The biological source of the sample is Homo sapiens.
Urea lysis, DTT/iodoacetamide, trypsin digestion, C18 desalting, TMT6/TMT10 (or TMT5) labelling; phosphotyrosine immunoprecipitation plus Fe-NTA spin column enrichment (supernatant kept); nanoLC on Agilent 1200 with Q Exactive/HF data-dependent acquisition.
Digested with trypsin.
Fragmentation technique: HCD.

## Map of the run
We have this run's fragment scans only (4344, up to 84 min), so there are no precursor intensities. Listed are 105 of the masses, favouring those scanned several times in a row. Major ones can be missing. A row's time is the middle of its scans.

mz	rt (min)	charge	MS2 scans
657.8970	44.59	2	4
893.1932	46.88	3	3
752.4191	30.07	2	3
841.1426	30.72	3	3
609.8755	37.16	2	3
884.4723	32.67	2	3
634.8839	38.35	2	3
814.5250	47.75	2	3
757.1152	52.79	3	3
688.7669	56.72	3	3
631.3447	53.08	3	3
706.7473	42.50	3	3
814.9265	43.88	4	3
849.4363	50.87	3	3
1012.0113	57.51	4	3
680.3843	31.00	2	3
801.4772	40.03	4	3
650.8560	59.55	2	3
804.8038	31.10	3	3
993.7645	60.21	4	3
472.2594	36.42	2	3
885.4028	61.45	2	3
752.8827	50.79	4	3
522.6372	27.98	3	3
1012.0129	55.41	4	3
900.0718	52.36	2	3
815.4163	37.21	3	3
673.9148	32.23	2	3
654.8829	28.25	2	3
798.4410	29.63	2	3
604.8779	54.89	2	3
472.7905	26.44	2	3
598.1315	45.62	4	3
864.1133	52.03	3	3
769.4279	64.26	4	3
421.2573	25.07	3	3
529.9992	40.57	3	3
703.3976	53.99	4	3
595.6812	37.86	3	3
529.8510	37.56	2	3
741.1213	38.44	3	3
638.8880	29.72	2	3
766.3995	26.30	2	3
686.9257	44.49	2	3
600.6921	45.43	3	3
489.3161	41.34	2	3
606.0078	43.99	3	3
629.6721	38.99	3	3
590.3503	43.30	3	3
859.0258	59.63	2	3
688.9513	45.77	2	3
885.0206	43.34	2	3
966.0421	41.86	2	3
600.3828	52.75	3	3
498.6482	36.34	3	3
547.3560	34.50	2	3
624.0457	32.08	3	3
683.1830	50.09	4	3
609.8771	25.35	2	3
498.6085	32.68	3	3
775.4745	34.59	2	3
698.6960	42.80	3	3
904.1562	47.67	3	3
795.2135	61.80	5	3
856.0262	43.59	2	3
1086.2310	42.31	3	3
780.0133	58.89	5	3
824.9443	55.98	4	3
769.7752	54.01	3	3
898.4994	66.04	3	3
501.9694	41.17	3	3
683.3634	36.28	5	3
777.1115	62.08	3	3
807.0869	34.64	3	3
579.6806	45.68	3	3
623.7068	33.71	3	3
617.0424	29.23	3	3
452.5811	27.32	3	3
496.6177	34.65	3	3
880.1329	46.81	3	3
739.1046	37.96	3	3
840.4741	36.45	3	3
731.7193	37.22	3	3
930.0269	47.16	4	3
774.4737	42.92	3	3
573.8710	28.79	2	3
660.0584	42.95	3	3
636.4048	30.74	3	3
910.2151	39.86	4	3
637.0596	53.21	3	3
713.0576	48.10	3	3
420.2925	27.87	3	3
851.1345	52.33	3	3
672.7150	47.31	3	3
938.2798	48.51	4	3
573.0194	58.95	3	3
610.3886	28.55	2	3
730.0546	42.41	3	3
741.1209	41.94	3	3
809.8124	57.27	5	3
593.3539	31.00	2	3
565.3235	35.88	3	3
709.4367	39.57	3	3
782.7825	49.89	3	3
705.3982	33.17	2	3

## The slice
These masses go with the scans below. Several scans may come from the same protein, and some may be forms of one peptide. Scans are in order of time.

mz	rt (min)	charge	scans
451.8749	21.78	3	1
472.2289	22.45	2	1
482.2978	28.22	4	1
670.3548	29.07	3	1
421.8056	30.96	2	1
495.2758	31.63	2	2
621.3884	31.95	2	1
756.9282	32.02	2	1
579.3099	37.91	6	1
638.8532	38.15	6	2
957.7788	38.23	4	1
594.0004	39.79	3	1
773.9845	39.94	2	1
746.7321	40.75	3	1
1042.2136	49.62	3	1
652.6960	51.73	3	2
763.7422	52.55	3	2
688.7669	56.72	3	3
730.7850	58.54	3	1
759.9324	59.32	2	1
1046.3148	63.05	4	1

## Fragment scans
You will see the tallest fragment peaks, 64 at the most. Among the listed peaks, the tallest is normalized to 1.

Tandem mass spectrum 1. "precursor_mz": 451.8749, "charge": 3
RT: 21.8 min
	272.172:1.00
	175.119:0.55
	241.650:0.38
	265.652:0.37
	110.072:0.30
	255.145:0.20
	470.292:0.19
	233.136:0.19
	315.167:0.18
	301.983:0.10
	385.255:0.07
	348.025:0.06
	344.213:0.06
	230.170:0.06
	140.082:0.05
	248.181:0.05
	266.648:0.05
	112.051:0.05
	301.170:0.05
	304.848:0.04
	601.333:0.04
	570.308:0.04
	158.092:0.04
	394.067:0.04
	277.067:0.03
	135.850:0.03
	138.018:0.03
Possible sequences: unidentified

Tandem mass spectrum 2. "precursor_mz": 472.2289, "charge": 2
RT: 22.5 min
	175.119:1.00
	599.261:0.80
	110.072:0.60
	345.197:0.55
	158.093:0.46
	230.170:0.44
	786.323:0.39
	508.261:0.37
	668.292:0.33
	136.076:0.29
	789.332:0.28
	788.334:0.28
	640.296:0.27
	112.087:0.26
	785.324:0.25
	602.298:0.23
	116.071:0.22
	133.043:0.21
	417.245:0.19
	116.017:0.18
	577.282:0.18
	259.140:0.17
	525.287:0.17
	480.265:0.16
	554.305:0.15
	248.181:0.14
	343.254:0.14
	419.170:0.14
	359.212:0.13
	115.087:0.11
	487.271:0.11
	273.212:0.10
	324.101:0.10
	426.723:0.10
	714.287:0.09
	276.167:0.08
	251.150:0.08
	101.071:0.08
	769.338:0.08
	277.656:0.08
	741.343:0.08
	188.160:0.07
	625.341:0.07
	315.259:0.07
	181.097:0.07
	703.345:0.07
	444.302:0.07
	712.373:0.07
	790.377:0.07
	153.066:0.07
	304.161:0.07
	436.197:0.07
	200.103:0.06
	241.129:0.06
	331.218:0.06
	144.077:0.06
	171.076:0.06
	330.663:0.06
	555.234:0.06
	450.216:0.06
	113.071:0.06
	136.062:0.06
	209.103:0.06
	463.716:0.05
Possible sequences: no confident match
Some peaks fit a peptide that may have been co-isolated: [TMT6plex]-EQDTSAHLER, charge 3, m/z 472.24; its peaks: y1 175.119, y2 304.161, y3 417.245, b2 487.271, y4 554.305, b3 602.298, y5 625.341, b4 703.345, y6 712.373, b5 790.377

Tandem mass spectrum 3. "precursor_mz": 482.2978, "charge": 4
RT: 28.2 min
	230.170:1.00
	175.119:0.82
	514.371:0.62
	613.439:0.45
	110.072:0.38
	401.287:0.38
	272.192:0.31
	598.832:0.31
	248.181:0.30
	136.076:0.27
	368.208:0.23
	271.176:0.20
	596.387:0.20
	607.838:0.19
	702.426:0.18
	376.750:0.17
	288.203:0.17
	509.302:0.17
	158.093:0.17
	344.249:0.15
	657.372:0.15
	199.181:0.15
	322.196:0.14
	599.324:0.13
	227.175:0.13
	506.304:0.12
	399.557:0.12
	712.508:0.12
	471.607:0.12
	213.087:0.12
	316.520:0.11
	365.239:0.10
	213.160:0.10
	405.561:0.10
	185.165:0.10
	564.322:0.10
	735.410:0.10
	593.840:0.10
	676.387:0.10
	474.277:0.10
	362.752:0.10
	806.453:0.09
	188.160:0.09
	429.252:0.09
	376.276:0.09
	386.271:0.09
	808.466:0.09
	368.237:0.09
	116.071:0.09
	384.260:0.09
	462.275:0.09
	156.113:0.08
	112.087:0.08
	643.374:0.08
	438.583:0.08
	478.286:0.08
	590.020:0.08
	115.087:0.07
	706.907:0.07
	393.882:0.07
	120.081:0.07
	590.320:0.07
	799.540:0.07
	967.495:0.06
Possible sequences: unassigned

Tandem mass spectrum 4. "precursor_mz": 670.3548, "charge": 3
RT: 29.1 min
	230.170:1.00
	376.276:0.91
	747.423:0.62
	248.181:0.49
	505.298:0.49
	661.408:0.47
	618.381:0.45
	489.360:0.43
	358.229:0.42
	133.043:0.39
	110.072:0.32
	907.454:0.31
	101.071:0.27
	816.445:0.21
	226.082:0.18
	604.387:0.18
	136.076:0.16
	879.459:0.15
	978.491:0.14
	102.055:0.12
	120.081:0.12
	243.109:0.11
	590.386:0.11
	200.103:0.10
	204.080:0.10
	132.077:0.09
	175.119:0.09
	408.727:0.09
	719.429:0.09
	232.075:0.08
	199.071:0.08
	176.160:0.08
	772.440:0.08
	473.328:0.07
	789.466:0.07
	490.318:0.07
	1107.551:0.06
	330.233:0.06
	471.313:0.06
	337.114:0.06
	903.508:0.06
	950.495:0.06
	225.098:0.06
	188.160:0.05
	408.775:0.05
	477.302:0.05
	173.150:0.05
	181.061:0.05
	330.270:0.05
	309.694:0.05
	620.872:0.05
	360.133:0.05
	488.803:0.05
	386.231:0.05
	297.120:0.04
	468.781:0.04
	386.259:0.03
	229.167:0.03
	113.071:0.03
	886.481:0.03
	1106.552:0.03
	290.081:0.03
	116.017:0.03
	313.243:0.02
Possible sequences: {"[TMT6plex]-QFLEC[Carbamidomethyl]AQNQGDIK[TMT6plex]": "99%"}
Source protein: Coiled-coil-helix-coiled-coil-helix domain-containing protein 2 (CHCHD2, Q9Y6H1) (or a close relative)
Peak labels:
cleaved tag 230.170
y1 376.276
b4 747.423
b2 505.298
y4 661.408
b3 618.381
y2 489.360
b1 358.229
C(cam) immonium 133.043
b5 907.454
Q immonium 101.071
y3 604.387
a5 879.459
b6 978.491
E immonium 102.055
F immonium 120.081
internal-QN 243.109
a3 590.386
internal-AQ 200.103
internal-C[Carbamidomethyl]A-CO 204.080
a4 719.429
internal-C[Carbamidomethyl]A 232.075
y5-NH3 772.440
y5 789.466
a1 330.233
y6 903.508
a6 950.495
a2 477.302
internal-C[Carbamidomethyl]AQ 360.133
y5-H2O^2 386.231
y6-NH3 886.481
b7 1106.552
internal-EC[Carbamidomethyl] 290.081

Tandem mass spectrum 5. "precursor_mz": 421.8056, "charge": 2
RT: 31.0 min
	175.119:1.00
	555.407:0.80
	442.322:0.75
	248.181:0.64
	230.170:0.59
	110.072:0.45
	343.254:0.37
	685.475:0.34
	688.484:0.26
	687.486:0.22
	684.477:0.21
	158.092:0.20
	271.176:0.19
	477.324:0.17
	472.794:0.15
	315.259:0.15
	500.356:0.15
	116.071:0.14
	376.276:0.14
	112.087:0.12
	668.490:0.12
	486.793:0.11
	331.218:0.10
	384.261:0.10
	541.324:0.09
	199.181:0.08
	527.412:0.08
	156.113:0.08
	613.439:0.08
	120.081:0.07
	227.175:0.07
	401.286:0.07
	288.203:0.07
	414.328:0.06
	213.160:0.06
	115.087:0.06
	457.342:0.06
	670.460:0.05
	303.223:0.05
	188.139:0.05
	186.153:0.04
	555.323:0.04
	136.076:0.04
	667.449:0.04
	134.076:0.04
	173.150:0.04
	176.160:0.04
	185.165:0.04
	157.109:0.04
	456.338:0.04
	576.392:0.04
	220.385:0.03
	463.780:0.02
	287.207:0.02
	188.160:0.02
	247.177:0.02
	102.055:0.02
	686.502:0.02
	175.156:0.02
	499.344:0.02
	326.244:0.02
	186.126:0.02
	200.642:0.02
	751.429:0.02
Possible sequences: not identified

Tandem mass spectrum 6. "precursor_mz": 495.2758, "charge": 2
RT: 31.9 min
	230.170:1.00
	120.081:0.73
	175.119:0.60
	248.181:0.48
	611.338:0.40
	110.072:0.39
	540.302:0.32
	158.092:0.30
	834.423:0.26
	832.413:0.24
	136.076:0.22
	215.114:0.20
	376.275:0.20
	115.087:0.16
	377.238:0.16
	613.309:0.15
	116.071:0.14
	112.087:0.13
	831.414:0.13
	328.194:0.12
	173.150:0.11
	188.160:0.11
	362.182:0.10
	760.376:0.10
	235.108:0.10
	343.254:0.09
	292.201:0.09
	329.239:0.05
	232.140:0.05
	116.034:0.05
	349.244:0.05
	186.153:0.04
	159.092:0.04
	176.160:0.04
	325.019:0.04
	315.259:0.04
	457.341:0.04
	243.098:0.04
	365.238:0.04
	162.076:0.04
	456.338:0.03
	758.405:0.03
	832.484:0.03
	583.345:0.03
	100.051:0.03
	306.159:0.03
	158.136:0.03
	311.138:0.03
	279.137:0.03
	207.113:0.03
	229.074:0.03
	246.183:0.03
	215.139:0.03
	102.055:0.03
Possible sequences: no confident match

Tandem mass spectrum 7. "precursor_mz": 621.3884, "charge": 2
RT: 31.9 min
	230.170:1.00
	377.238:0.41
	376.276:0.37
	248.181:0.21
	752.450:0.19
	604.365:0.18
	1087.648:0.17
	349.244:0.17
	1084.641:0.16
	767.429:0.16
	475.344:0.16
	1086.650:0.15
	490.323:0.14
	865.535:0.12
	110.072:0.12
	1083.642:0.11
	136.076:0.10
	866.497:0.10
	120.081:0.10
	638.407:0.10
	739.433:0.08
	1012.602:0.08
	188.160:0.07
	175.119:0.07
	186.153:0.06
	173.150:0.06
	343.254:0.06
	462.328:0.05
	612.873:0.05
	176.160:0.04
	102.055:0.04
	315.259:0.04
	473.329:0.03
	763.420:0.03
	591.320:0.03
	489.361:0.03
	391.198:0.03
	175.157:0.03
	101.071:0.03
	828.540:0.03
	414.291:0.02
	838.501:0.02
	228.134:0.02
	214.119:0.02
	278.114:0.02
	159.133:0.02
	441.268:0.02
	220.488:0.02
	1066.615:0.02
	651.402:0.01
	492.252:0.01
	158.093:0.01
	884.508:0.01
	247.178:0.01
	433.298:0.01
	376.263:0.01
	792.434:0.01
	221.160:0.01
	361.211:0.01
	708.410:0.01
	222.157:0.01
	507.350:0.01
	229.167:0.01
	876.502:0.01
Possible sequences: unassigned

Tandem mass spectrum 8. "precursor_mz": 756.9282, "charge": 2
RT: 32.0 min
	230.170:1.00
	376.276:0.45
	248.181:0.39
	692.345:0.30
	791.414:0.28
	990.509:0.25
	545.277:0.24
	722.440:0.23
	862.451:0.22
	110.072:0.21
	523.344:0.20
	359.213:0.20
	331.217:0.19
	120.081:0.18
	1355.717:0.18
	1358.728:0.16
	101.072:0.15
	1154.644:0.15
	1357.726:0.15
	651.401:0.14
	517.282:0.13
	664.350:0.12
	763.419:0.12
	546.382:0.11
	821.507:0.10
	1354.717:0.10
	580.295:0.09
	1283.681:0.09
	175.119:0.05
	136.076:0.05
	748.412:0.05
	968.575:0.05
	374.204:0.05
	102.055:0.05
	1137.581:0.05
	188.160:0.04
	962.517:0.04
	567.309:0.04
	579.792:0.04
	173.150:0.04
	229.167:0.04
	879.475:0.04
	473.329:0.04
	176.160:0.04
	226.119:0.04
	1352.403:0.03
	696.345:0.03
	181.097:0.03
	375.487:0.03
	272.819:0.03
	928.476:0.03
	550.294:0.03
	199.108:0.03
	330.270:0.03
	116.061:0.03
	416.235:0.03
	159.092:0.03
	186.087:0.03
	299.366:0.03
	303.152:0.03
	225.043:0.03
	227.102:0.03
Possible sequences: {"[TMT6plex]-EGEFVAQFK[TMT6plex]": "99%"}
Source protein: Proliferation-associated protein 2G4 (PA2G4, Q9UQ80)
Peak labels:
cleaved tag 230.170
y1 376.276
b4 692.345
b5 791.414
b7 990.509
b3 545.277
y4 722.440
b6 862.451
y2 523.344
b1 359.213
a1 331.217
F immonium 120.081
Q immonium 101.072
y8 1154.644
y3 651.401
a3 517.282
a4 664.350
a5 763.419
y5 821.507
prec-NH3^2 748.412
y6 968.575
E immonium 102.055
b8 1137.581
a7 962.517
b2 416.235

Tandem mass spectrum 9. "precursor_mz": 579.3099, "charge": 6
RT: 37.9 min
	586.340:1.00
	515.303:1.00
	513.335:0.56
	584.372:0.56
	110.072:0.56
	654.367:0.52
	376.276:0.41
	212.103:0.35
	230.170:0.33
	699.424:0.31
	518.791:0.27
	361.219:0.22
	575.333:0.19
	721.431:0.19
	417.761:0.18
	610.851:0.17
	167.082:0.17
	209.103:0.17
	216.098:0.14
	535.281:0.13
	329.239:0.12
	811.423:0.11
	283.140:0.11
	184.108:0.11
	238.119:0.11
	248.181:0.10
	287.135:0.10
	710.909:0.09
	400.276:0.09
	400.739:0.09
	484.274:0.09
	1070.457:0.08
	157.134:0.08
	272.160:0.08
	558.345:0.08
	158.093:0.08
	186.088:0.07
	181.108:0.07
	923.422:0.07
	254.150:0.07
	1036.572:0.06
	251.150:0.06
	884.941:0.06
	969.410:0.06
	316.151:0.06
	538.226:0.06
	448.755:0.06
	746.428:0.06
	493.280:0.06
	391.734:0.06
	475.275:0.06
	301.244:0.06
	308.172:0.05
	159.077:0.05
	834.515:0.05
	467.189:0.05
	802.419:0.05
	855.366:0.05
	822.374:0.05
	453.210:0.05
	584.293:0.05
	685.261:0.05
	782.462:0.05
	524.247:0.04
Possible sequences: {"[TMT6plex]-VADALTNAVAHVDDM[Oxidation]PNALSALSDLHAHK[TMT6plex]": "99%"}
Source protein: Hemoglobin subunit alpha (HBA1, P69905) (or a close relative)
Peak labels:
b4 586.340
b3 515.303
y2 513.335
y3 584.372
H immonium 110.072
y10^2 654.367
y1 376.276
internal-PN 212.103
cleaved tag 230.170
b5 699.424
y7^2 518.791
y4^2 361.219
y8^2 575.333
y4 721.431
y5^2 417.761
y9^2 610.851
internal-AH 209.103
internal-TN 216.098
b1 329.239
b14^2 811.423
internal-PNA 283.140
internal-PN-CO 184.108
internal-TNA 287.135
y11^2 710.909
b2 400.276
internal-ALS 272.160
a4 558.345
internal-NA-CO 158.093
internal-NA 186.088
internal-AH-CO 181.108
internal-ALS-H2O 254.150
y7 1036.572
internal-LH 251.150
b15^2 884.941
internal-LSD 316.151
y12^2 746.428
y6^2 475.275
a1 301.244
internal-VAH 308.172
internal-SA 159.077
y5 834.515
internal-HVDD 467.189
b14-H2O^2 802.419
internal-SDLH 453.210
b6-H2O 782.462

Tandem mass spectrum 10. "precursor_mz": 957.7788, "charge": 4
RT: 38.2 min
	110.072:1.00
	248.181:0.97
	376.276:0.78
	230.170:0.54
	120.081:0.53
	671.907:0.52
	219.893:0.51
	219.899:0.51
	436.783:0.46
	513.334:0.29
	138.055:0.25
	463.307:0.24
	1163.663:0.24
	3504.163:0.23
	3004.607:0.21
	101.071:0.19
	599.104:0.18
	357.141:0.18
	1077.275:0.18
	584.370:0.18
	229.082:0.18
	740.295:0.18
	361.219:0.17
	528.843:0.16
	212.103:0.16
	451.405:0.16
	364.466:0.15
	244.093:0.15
Against scan 9, this peptide measures about 357.27 Da heavier. The peaks in common include that scan's y1, y2, y3 and y4^2.
Possible sequences: {"[TMT6plex]-K[TMT6plex]VADALTNAVAHVDDM[Oxidation]PNALSALSDLHAHK[TMT6plex]": "60%", "another sequence or form": "40%"}
Source protein: Hemoglobin subunit alpha (HBA1, P69905) (or a close relative), if the peptide is right
Peak labels:
H immonium 110.072
y1 376.276
cleaved tag 230.170
b9^2 671.907
b4^2 436.783
y2 513.334
y3 584.370
y4^2 361.219
b6^2 528.843

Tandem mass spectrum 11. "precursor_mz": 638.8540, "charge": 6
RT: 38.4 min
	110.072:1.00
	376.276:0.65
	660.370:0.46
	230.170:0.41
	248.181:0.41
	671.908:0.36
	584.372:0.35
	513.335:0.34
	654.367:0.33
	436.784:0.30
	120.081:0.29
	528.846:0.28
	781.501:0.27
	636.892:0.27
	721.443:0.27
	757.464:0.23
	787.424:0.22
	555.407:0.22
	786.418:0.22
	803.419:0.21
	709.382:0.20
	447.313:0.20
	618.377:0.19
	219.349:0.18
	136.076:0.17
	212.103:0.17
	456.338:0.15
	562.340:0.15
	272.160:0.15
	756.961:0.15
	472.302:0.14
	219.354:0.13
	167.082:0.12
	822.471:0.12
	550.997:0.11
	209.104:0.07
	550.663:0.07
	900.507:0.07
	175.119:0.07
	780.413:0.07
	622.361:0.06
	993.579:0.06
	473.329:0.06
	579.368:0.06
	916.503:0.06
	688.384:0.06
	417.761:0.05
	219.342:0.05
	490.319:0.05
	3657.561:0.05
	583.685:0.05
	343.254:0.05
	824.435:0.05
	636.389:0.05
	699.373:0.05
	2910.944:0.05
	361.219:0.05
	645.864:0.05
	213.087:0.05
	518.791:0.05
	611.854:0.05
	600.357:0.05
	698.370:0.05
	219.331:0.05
Relative to scan 9, this peptide measures about 357.26 Da heavier. The peaks in common include that scan's y1, y2, y3, y4^2, y5^2, y7^2 and y10^2.
Possible sequences: {"[TMT6plex]-K[TMT6plex]VADALTNAVAHVDDM[Oxidation]PNALSALSDLHAHK[TMT6plex]": "98%"}
Source protein: Hemoglobin subunit alpha (HBA1, P69905) (or a close relative)
Peak labels:
H immonium 110.072
y1 376.276
b15^3 660.370
cleaved tag 230.170
b9^2 671.908
y3 584.372
y2 513.335
y10^2 654.367
b4^2 436.784
b6^2 528.846
b11^2 M+1 757.464
b19^3 803.419
b16^3 709.382
internal-PN 212.103
internal-ALS 272.160
b11^2 756.961
b5^2 472.302
b12^3 M+1 550.997
internal-AH 209.104
b12^3 550.663
b7^2 579.368
y5^2 417.761
b13^3 583.685
b8^2 636.389
y4^2 361.219
y7^2 518.791

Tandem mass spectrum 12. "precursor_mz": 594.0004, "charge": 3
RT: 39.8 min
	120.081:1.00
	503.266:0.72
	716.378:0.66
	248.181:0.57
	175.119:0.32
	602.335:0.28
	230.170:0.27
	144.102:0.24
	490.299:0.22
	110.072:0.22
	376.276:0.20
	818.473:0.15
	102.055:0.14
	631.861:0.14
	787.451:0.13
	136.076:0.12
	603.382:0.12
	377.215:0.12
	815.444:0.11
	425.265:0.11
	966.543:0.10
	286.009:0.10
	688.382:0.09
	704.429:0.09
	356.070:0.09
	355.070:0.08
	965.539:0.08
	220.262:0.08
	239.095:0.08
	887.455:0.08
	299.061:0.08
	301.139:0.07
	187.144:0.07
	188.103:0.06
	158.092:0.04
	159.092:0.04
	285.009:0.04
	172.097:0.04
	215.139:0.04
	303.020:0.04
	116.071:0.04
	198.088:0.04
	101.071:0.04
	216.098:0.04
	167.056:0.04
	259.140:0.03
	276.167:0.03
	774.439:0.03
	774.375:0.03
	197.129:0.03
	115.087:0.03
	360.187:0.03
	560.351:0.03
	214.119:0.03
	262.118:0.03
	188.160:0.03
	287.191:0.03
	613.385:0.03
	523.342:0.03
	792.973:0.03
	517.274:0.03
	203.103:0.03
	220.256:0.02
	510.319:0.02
Possible sequences: {"[TMT6plex]-GTDVNVFNTILTTR": "99%"}
Source protein: Annexin A1 (ANXA1, P04083)
Peak labels:
F immonium 120.081
b3 503.266
b5 716.378
y1 175.119
b4 602.335
cleaved tag 230.170
y4 490.299
y7 818.473
a6 787.451
y5 603.382
y3 377.215
b6 815.444
a5 688.382
y6 704.429
y8 965.539
internal-TI-CO 187.144
internal-NT-CO 188.103
y1-NH3 158.092
internal-TI 215.139
internal-NT-H2O 198.088
internal-NT 216.098
y2-NH3 259.140
y2 276.167
internal-TI-H2O 197.129
y3-NH3 360.187
internal-VN 214.119
internal-FN 262.118
b1 287.191
internal-TT 203.103

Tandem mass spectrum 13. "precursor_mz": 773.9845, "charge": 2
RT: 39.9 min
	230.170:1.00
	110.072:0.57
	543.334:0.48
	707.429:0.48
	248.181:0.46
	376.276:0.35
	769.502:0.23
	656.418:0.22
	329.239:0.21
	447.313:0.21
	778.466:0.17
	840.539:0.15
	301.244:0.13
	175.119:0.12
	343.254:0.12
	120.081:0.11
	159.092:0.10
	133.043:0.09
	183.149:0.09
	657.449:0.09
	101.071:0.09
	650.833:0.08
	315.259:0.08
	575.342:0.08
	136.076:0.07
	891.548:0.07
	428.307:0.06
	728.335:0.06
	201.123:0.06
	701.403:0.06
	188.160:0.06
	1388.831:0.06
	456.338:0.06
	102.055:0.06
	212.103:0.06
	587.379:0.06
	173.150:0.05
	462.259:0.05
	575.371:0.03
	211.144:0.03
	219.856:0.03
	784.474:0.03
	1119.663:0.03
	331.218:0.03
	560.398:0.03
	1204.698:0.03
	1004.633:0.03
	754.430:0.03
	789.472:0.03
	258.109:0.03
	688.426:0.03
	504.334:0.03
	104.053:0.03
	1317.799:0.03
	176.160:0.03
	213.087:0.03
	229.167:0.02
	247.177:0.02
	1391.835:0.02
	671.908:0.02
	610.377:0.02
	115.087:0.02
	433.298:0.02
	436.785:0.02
Possible sequences: {"[TMT6plex]-VVDLLAPYAK[TMT6plex]": "99%"}
Source protein: ATP synthase F(1) complex subunit beta, mitochondrial (ATP5F1B, P06576)
Peak labels:
cleaved tag 230.170
b3 543.334
y4 707.429
y1 376.276
b5 769.502
b4 656.418
b1 329.239
y2 447.313
y5 778.466
b6 840.539
a1 301.244
Y immonium 136.076
y6 891.548
b2 428.307
y8 1119.663
y7 1004.633
y3 610.377

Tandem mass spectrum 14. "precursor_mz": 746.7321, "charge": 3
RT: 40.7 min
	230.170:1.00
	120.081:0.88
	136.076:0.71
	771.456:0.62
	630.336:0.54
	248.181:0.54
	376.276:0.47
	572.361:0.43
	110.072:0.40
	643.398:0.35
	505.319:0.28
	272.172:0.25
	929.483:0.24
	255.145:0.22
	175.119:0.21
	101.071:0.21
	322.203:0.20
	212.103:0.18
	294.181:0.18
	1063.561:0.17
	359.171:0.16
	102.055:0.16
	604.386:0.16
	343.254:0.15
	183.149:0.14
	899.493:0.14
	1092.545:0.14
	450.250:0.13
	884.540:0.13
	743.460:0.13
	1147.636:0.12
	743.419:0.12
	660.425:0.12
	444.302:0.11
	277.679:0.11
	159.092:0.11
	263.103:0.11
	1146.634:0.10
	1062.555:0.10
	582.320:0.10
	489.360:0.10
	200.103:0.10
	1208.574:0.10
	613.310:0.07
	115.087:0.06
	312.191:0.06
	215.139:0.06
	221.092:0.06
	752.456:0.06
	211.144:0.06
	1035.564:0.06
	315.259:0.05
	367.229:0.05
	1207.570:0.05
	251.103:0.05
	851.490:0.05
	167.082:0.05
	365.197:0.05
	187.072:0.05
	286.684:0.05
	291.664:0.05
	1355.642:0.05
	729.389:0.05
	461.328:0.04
Possible sequences: {"[TMT6plex]-LTQAQIFDYGEIPNFPR": "99%"}
Source protein: Purine nucleoside phosphorylase (PNP, P00491)
Peak labels:
cleaved tag 230.170
F immonium 120.081
Y immonium 136.076
b5 771.456
y5 630.336
b3 572.361
b4 643.398
y2 272.172
y8 929.483
y2-NH3 255.145
y1 175.119
Q immonium 101.071
internal-PN 212.103
internal-PNF 359.171
E immonium 102.055
b1 343.254
internal-IP-CO 183.149
y9 1092.545
b6 884.540
a5 743.460
b8 M+1 1147.636
y6 743.419
b2 444.302
internal-FD 263.103
b8 1146.634
internal-QA 200.103
y5-NH3 613.310
internal-YG 221.092
internal-IP 211.144
a1 315.259
y10 1207.570
internal-GE 187.072

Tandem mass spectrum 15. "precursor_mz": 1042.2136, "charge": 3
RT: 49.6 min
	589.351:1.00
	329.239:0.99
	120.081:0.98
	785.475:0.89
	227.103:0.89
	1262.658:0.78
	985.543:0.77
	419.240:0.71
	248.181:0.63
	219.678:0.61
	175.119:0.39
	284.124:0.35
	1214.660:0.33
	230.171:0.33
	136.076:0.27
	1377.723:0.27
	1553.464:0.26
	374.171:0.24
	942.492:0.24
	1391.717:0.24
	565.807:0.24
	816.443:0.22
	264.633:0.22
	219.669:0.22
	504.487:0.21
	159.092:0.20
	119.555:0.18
Possible sequences: {"[TMT6plex]-VPYPVFESNPEFLYVEGLPEGIPFR": "90%"}
Source protein: General transcription factor II-I (GTF2I, P78347)
Peak labels:
b3 589.351
b1 329.239
F immonium 120.081
b5 785.475
internal-PE 227.103
b9 1262.658
y9 985.543
y3 419.240
y1 175.119
internal-PEG 284.124
cleaved tag 230.171
Y immonium 136.076
internal-PEF 374.171

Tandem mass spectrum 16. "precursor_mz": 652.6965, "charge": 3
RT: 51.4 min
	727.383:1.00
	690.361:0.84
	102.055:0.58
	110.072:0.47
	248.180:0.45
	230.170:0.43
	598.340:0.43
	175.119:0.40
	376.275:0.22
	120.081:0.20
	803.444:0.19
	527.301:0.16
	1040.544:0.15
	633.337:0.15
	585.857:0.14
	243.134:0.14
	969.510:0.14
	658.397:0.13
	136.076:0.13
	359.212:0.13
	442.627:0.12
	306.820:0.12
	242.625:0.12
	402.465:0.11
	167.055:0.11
Possible sequences: {"[TMT6plex]-EPAAEIEALLGMDLVR": "99%"}
Source protein: Secernin-1 (SCRN1, Q12765)
Peak labels:
b5 727.383
y6 690.361
E immonium 102.055
cleaved tag 230.170
b4 598.340
y1 175.119
y7 803.444
b3 527.301
b8 1040.544
y5 633.337
internal-EI 243.134
b7 969.510
b1 359.212

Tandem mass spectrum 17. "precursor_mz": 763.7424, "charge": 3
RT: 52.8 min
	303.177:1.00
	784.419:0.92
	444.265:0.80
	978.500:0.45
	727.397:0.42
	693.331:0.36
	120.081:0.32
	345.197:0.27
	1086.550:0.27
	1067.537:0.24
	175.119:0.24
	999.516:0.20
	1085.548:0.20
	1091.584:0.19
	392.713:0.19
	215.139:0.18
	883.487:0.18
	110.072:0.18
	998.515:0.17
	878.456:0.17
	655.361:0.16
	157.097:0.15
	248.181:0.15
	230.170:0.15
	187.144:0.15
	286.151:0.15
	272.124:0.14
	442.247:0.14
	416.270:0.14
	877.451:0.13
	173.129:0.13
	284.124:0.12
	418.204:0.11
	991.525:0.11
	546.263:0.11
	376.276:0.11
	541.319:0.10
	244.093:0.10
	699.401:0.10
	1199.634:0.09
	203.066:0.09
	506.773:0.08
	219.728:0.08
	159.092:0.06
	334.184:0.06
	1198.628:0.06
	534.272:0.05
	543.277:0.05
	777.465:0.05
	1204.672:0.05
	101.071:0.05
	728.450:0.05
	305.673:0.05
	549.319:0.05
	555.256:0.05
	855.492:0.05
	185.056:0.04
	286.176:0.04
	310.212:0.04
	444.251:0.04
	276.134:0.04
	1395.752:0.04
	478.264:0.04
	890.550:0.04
Possible sequences: {"[TMT6plex]-DVPWGVDSLITLAFQDQR": "99%"}
Source protein: Fascin (FSCN1, Q16658)
Peak labels:
y2 303.177
b5 784.419
b2 444.265
y8 978.500
b4 727.397
y5 693.331
F immonium 120.081
b1 345.197
b8-H2O 1067.537
y1 175.119
b7 M+1 999.516
b8 1085.548
y9 1091.584
internal-IT 215.139
b6 883.487
b7 998.515
internal-GV 157.097
cleaved tag 230.170
internal-IT-CO 187.144
y2-NH3 286.151
internal-GVD 272.124
a2 416.270
y7 877.451
y3 418.204
y4 546.263
b3 541.319
internal-QD 244.093
a4 699.401
internal-DS 203.066
W immonium 159.092
b9 1198.628
y10 1204.672
Q immonium 101.071
internal-PWGVD 555.256
a6 855.492
internal-DS-H2O 185.056
internal-TLA 286.176
internal-FQ 276.134

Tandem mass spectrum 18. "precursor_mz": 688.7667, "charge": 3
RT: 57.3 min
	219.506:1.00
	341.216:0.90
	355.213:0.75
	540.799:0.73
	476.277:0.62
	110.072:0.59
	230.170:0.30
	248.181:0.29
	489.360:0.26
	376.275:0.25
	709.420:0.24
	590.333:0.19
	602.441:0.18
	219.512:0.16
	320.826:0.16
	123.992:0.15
Possible sequences: {"[TMT6plex]-ALTGHLEEVVLALLK[TMT6plex]": "99%"}
Source protein: Annexin A1 (ANXA1, P04083)
Peak labels:
b5^2 355.213
b8^2 540.799
b7^2 476.277
H immonium 110.072
cleaved tag 230.170
y2 489.360
y1 376.275
b5 709.420
b9^2 590.333
y3 602.441

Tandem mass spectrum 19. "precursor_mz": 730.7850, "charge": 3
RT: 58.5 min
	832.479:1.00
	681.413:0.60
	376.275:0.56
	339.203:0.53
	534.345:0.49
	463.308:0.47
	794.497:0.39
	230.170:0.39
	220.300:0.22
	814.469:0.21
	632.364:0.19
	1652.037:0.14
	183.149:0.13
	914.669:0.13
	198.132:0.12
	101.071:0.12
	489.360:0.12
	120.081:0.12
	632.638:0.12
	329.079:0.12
Possible sequences: {"[TMT6plex]-GMTLVTPLQLLLFASK[TMT6plex]": "90%"}
Source protein: ATP-dependent RNA helicase A (DHX9, Q08211)
Peak labels:
b6 832.479
y4 681.413
y1 376.275
internal-PLQ 339.203
y3 534.345
y2 463.308
y5 794.497
cleaved tag 230.170
b6-H2O 814.469
b4 632.364
Q immonium 101.071
F immonium 120.081

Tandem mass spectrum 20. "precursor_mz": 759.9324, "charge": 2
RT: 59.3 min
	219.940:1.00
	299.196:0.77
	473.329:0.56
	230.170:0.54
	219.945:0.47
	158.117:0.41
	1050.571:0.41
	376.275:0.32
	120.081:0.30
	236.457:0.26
Possible sequences: unidentified

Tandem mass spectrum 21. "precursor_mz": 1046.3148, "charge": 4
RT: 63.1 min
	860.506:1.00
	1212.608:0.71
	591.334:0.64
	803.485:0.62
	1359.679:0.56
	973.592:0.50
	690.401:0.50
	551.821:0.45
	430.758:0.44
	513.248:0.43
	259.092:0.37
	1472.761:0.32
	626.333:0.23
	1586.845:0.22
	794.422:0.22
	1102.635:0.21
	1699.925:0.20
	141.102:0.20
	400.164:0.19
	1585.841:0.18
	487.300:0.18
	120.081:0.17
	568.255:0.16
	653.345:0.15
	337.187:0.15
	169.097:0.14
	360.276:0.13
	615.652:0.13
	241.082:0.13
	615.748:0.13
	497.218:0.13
Possible sequences: {"[TMT6plex]-FVDVLGLEEESLGSVPAPAC[Carbamidomethyl]ALLLLFPLTAQHENFR": "90%"}
Source protein: Ubiquitin carboxyl-terminal hydrolase isozyme L1 (UCHL1, P09936)
Peak labels:
b6 860.506
y10 1212.608
b3 591.334
b5 803.485
y11 1359.679
b7 973.592
b4 690.401
internal-PAC[Carbamidomethyl]AL 513.248
internal-EE 259.092
y12 1472.761
internal-PAC[Carbamidomethyl]ALL 626.333
y13 M+1 1586.845
b8 1102.635
internal-PA-CO 141.102
internal-APAC[Carbamidomethyl] 400.164
y13 1585.841
F immonium 120.081
internal-PAPAC[Carbamidomethyl]A 568.255
internal-PAPA 337.187
internal-PA 169.097
internal-EE-H2O 241.082
internal-PAPAC[Carbamidomethyl] 497.218

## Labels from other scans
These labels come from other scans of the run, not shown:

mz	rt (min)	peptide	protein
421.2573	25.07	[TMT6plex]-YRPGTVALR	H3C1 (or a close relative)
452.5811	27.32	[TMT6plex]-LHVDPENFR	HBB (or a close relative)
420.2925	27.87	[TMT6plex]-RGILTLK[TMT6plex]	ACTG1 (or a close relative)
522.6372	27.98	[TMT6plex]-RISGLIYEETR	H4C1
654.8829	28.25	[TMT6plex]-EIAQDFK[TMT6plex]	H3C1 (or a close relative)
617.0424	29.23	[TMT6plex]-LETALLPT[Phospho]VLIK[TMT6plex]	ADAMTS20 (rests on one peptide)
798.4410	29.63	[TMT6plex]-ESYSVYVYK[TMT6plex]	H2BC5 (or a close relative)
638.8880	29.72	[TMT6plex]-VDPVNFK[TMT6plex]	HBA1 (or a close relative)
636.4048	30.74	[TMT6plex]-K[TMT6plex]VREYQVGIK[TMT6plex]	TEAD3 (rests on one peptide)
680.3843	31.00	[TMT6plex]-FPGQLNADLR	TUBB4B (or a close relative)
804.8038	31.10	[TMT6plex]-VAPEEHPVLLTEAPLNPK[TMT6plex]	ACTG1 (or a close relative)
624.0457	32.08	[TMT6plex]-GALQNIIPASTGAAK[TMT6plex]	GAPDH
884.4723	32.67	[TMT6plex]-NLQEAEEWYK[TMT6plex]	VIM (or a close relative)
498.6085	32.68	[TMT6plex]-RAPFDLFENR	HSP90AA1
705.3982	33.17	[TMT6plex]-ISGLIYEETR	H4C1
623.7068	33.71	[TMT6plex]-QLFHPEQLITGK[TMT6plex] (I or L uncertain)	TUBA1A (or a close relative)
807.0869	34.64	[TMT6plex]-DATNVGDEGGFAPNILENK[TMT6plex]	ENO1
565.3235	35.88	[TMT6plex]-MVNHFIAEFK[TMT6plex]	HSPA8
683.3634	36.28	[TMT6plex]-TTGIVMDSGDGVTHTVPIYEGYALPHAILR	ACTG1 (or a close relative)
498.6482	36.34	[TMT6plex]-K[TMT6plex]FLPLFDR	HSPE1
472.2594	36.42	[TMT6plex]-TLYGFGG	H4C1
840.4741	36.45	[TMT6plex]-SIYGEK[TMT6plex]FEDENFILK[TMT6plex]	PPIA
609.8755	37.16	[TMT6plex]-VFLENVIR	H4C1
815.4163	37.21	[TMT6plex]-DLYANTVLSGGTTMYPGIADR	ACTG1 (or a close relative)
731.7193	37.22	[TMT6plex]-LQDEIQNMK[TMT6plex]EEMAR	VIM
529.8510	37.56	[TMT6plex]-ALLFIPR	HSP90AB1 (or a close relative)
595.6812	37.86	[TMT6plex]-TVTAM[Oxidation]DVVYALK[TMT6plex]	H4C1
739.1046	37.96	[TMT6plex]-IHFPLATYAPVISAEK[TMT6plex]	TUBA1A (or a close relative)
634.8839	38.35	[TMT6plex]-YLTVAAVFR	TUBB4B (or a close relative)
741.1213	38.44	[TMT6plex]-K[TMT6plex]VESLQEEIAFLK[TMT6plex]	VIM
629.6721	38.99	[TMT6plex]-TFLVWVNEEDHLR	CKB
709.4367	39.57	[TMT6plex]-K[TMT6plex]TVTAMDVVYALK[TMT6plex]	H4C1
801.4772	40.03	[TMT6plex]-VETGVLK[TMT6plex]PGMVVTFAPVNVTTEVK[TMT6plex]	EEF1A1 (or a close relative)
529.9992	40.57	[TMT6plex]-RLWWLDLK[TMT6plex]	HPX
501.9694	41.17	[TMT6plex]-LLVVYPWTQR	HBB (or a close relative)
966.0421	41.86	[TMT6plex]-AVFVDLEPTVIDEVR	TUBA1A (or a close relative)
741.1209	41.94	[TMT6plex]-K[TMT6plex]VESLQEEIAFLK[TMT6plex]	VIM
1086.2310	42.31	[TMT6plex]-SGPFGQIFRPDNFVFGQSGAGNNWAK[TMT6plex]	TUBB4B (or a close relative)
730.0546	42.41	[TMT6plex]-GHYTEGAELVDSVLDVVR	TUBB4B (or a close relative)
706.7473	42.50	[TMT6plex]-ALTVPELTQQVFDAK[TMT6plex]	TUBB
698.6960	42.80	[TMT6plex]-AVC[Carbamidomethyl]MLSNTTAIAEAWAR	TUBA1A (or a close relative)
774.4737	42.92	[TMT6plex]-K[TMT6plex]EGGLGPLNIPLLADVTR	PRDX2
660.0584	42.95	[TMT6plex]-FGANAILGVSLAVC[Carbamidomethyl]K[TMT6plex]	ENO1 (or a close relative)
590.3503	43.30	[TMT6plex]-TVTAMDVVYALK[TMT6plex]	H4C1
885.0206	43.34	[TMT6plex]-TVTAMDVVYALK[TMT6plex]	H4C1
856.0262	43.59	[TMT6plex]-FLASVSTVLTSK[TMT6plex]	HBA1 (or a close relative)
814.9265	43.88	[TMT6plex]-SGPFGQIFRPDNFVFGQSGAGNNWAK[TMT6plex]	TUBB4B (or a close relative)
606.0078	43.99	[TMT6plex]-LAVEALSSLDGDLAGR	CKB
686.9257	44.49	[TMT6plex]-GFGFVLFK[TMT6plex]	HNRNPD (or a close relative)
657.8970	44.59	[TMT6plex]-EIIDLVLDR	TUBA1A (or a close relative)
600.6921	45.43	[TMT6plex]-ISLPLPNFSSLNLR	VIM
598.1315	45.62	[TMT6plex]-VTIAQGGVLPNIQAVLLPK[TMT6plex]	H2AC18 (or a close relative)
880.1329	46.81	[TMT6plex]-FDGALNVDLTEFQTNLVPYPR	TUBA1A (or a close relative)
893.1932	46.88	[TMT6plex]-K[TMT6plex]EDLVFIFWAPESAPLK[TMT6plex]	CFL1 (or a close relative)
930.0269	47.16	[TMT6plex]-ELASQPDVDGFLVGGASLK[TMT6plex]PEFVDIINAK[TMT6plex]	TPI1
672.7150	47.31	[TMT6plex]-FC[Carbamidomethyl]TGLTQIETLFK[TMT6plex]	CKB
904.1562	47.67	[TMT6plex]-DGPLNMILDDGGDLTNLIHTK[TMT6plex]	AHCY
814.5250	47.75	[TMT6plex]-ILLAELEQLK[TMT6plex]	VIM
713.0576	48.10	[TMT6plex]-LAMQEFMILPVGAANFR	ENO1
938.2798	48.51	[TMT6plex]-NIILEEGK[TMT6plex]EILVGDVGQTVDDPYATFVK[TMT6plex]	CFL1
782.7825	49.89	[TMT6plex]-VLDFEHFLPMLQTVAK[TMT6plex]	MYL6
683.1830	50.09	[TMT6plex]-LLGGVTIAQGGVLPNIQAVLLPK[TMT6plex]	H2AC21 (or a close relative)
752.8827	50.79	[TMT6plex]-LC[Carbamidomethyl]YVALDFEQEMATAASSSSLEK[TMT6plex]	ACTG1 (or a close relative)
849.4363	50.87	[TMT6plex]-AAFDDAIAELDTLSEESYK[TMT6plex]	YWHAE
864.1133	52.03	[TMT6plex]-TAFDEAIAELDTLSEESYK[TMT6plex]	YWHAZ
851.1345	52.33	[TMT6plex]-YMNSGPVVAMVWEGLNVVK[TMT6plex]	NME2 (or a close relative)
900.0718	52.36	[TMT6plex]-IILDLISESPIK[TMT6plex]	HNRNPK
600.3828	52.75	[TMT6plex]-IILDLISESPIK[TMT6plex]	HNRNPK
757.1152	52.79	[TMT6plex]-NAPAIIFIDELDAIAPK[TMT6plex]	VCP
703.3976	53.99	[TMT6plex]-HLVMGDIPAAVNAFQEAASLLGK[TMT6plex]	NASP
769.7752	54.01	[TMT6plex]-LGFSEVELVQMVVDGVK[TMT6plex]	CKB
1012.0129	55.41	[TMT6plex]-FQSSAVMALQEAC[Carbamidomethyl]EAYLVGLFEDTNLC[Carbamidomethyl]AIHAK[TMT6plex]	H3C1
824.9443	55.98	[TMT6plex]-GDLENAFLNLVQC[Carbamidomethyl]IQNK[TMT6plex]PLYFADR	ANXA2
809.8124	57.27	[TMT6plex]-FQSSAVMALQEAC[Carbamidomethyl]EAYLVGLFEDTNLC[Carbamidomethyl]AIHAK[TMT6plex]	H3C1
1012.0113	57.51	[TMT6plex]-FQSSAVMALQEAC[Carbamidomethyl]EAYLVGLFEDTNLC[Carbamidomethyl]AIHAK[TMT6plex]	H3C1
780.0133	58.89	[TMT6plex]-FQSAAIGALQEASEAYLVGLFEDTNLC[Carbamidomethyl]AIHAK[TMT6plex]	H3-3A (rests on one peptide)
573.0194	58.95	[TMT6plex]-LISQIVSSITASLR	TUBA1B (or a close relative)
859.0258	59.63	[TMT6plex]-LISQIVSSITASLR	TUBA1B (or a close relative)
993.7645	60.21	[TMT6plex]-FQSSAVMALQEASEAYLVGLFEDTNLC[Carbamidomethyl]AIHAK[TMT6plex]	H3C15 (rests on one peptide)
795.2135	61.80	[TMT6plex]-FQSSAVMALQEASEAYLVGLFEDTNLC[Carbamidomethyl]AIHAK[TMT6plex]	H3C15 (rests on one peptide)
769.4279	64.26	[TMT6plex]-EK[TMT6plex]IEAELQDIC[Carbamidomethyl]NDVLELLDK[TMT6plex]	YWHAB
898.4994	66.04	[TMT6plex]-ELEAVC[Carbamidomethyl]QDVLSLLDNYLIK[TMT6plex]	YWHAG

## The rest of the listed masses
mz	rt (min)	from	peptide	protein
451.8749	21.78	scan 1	no label	-
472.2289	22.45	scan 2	no label	-
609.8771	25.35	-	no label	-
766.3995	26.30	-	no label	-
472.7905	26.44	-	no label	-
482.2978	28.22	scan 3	no label	-
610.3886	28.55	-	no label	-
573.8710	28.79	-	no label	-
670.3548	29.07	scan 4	[TMT6plex]-QFLEC[Carbamidomethyl]AQNQGDIK[TMT6plex]	CHCHD2 (or a close relative)
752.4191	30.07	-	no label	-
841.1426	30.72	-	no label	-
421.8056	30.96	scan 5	no label	-
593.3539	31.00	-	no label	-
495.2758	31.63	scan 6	no label	-
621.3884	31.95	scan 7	no label	-
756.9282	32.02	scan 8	[TMT6plex]-EGEFVAQFK[TMT6plex]	PA2G4
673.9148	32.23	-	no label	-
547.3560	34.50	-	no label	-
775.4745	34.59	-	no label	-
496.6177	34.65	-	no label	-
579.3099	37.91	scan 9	[TMT6plex]-VADALTNAVAHVDDM[Oxidation]PNALSALSDLHAHK[TMT6plex]	HBA1 (or a close relative)
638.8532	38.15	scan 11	[TMT6plex]-K[TMT6plex]VADALTNAVAHVDDM[Oxidation]PNALSALSDLHAHK[TMT6plex]	HBA1 (or a close relative)
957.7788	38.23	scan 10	[TMT6plex]-K[TMT6plex]VADALTNAVAHVDDM[Oxidation]PNALSALSDLHAHK[TMT6plex] (uncertain)	HBA1 (or a close relative), if the peptide is right
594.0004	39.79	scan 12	[TMT6plex]-GTDVNVFNTILTTR	ANXA1
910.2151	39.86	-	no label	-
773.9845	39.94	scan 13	[TMT6plex]-VVDLLAPYAK[TMT6plex]	ATP5F1B
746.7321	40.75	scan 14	[TMT6plex]-LTQAQIFDYGEIPNFPR	PNP
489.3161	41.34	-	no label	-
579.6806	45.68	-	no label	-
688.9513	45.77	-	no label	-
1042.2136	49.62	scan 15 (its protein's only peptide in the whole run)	[TMT6plex]-VPYPVFESNPEFLYVEGLPEGIPFR	GTF2I (rests on one peptide)
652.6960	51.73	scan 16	[TMT6plex]-EPAAEIEALLGMDLVR	SCRN1
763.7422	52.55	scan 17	[TMT6plex]-DVPWGVDSLITLAFQDQR	FSCN1
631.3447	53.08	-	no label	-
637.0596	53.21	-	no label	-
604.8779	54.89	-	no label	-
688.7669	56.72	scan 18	[TMT6plex]-ALTGHLEEVVLALLK[TMT6plex]	ANXA1
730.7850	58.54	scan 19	[TMT6plex]-GMTLVTPLQLLLFASK[TMT6plex]	DHX9
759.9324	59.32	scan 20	no label	-
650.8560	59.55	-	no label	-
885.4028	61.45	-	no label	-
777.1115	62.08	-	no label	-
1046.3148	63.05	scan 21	[TMT6plex]-FVDVLGLEEESLGSVPAPAC[Carbamidomethyl]ALLLLFPLTAQHENFR	UCHL1

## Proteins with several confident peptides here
- Scans 9 and 11: 2 peptides of Hemoglobin subunit alpha (HBA1, P69905). These scans cover residues 62-91 of its 142 residues. Scan 10 may belong here too.
- Scans 12 and 18: 2 peptides of Annexin A1 (ANXA1, P04083). These scans cover residues 99-113 and 215-228 of its 346 residues.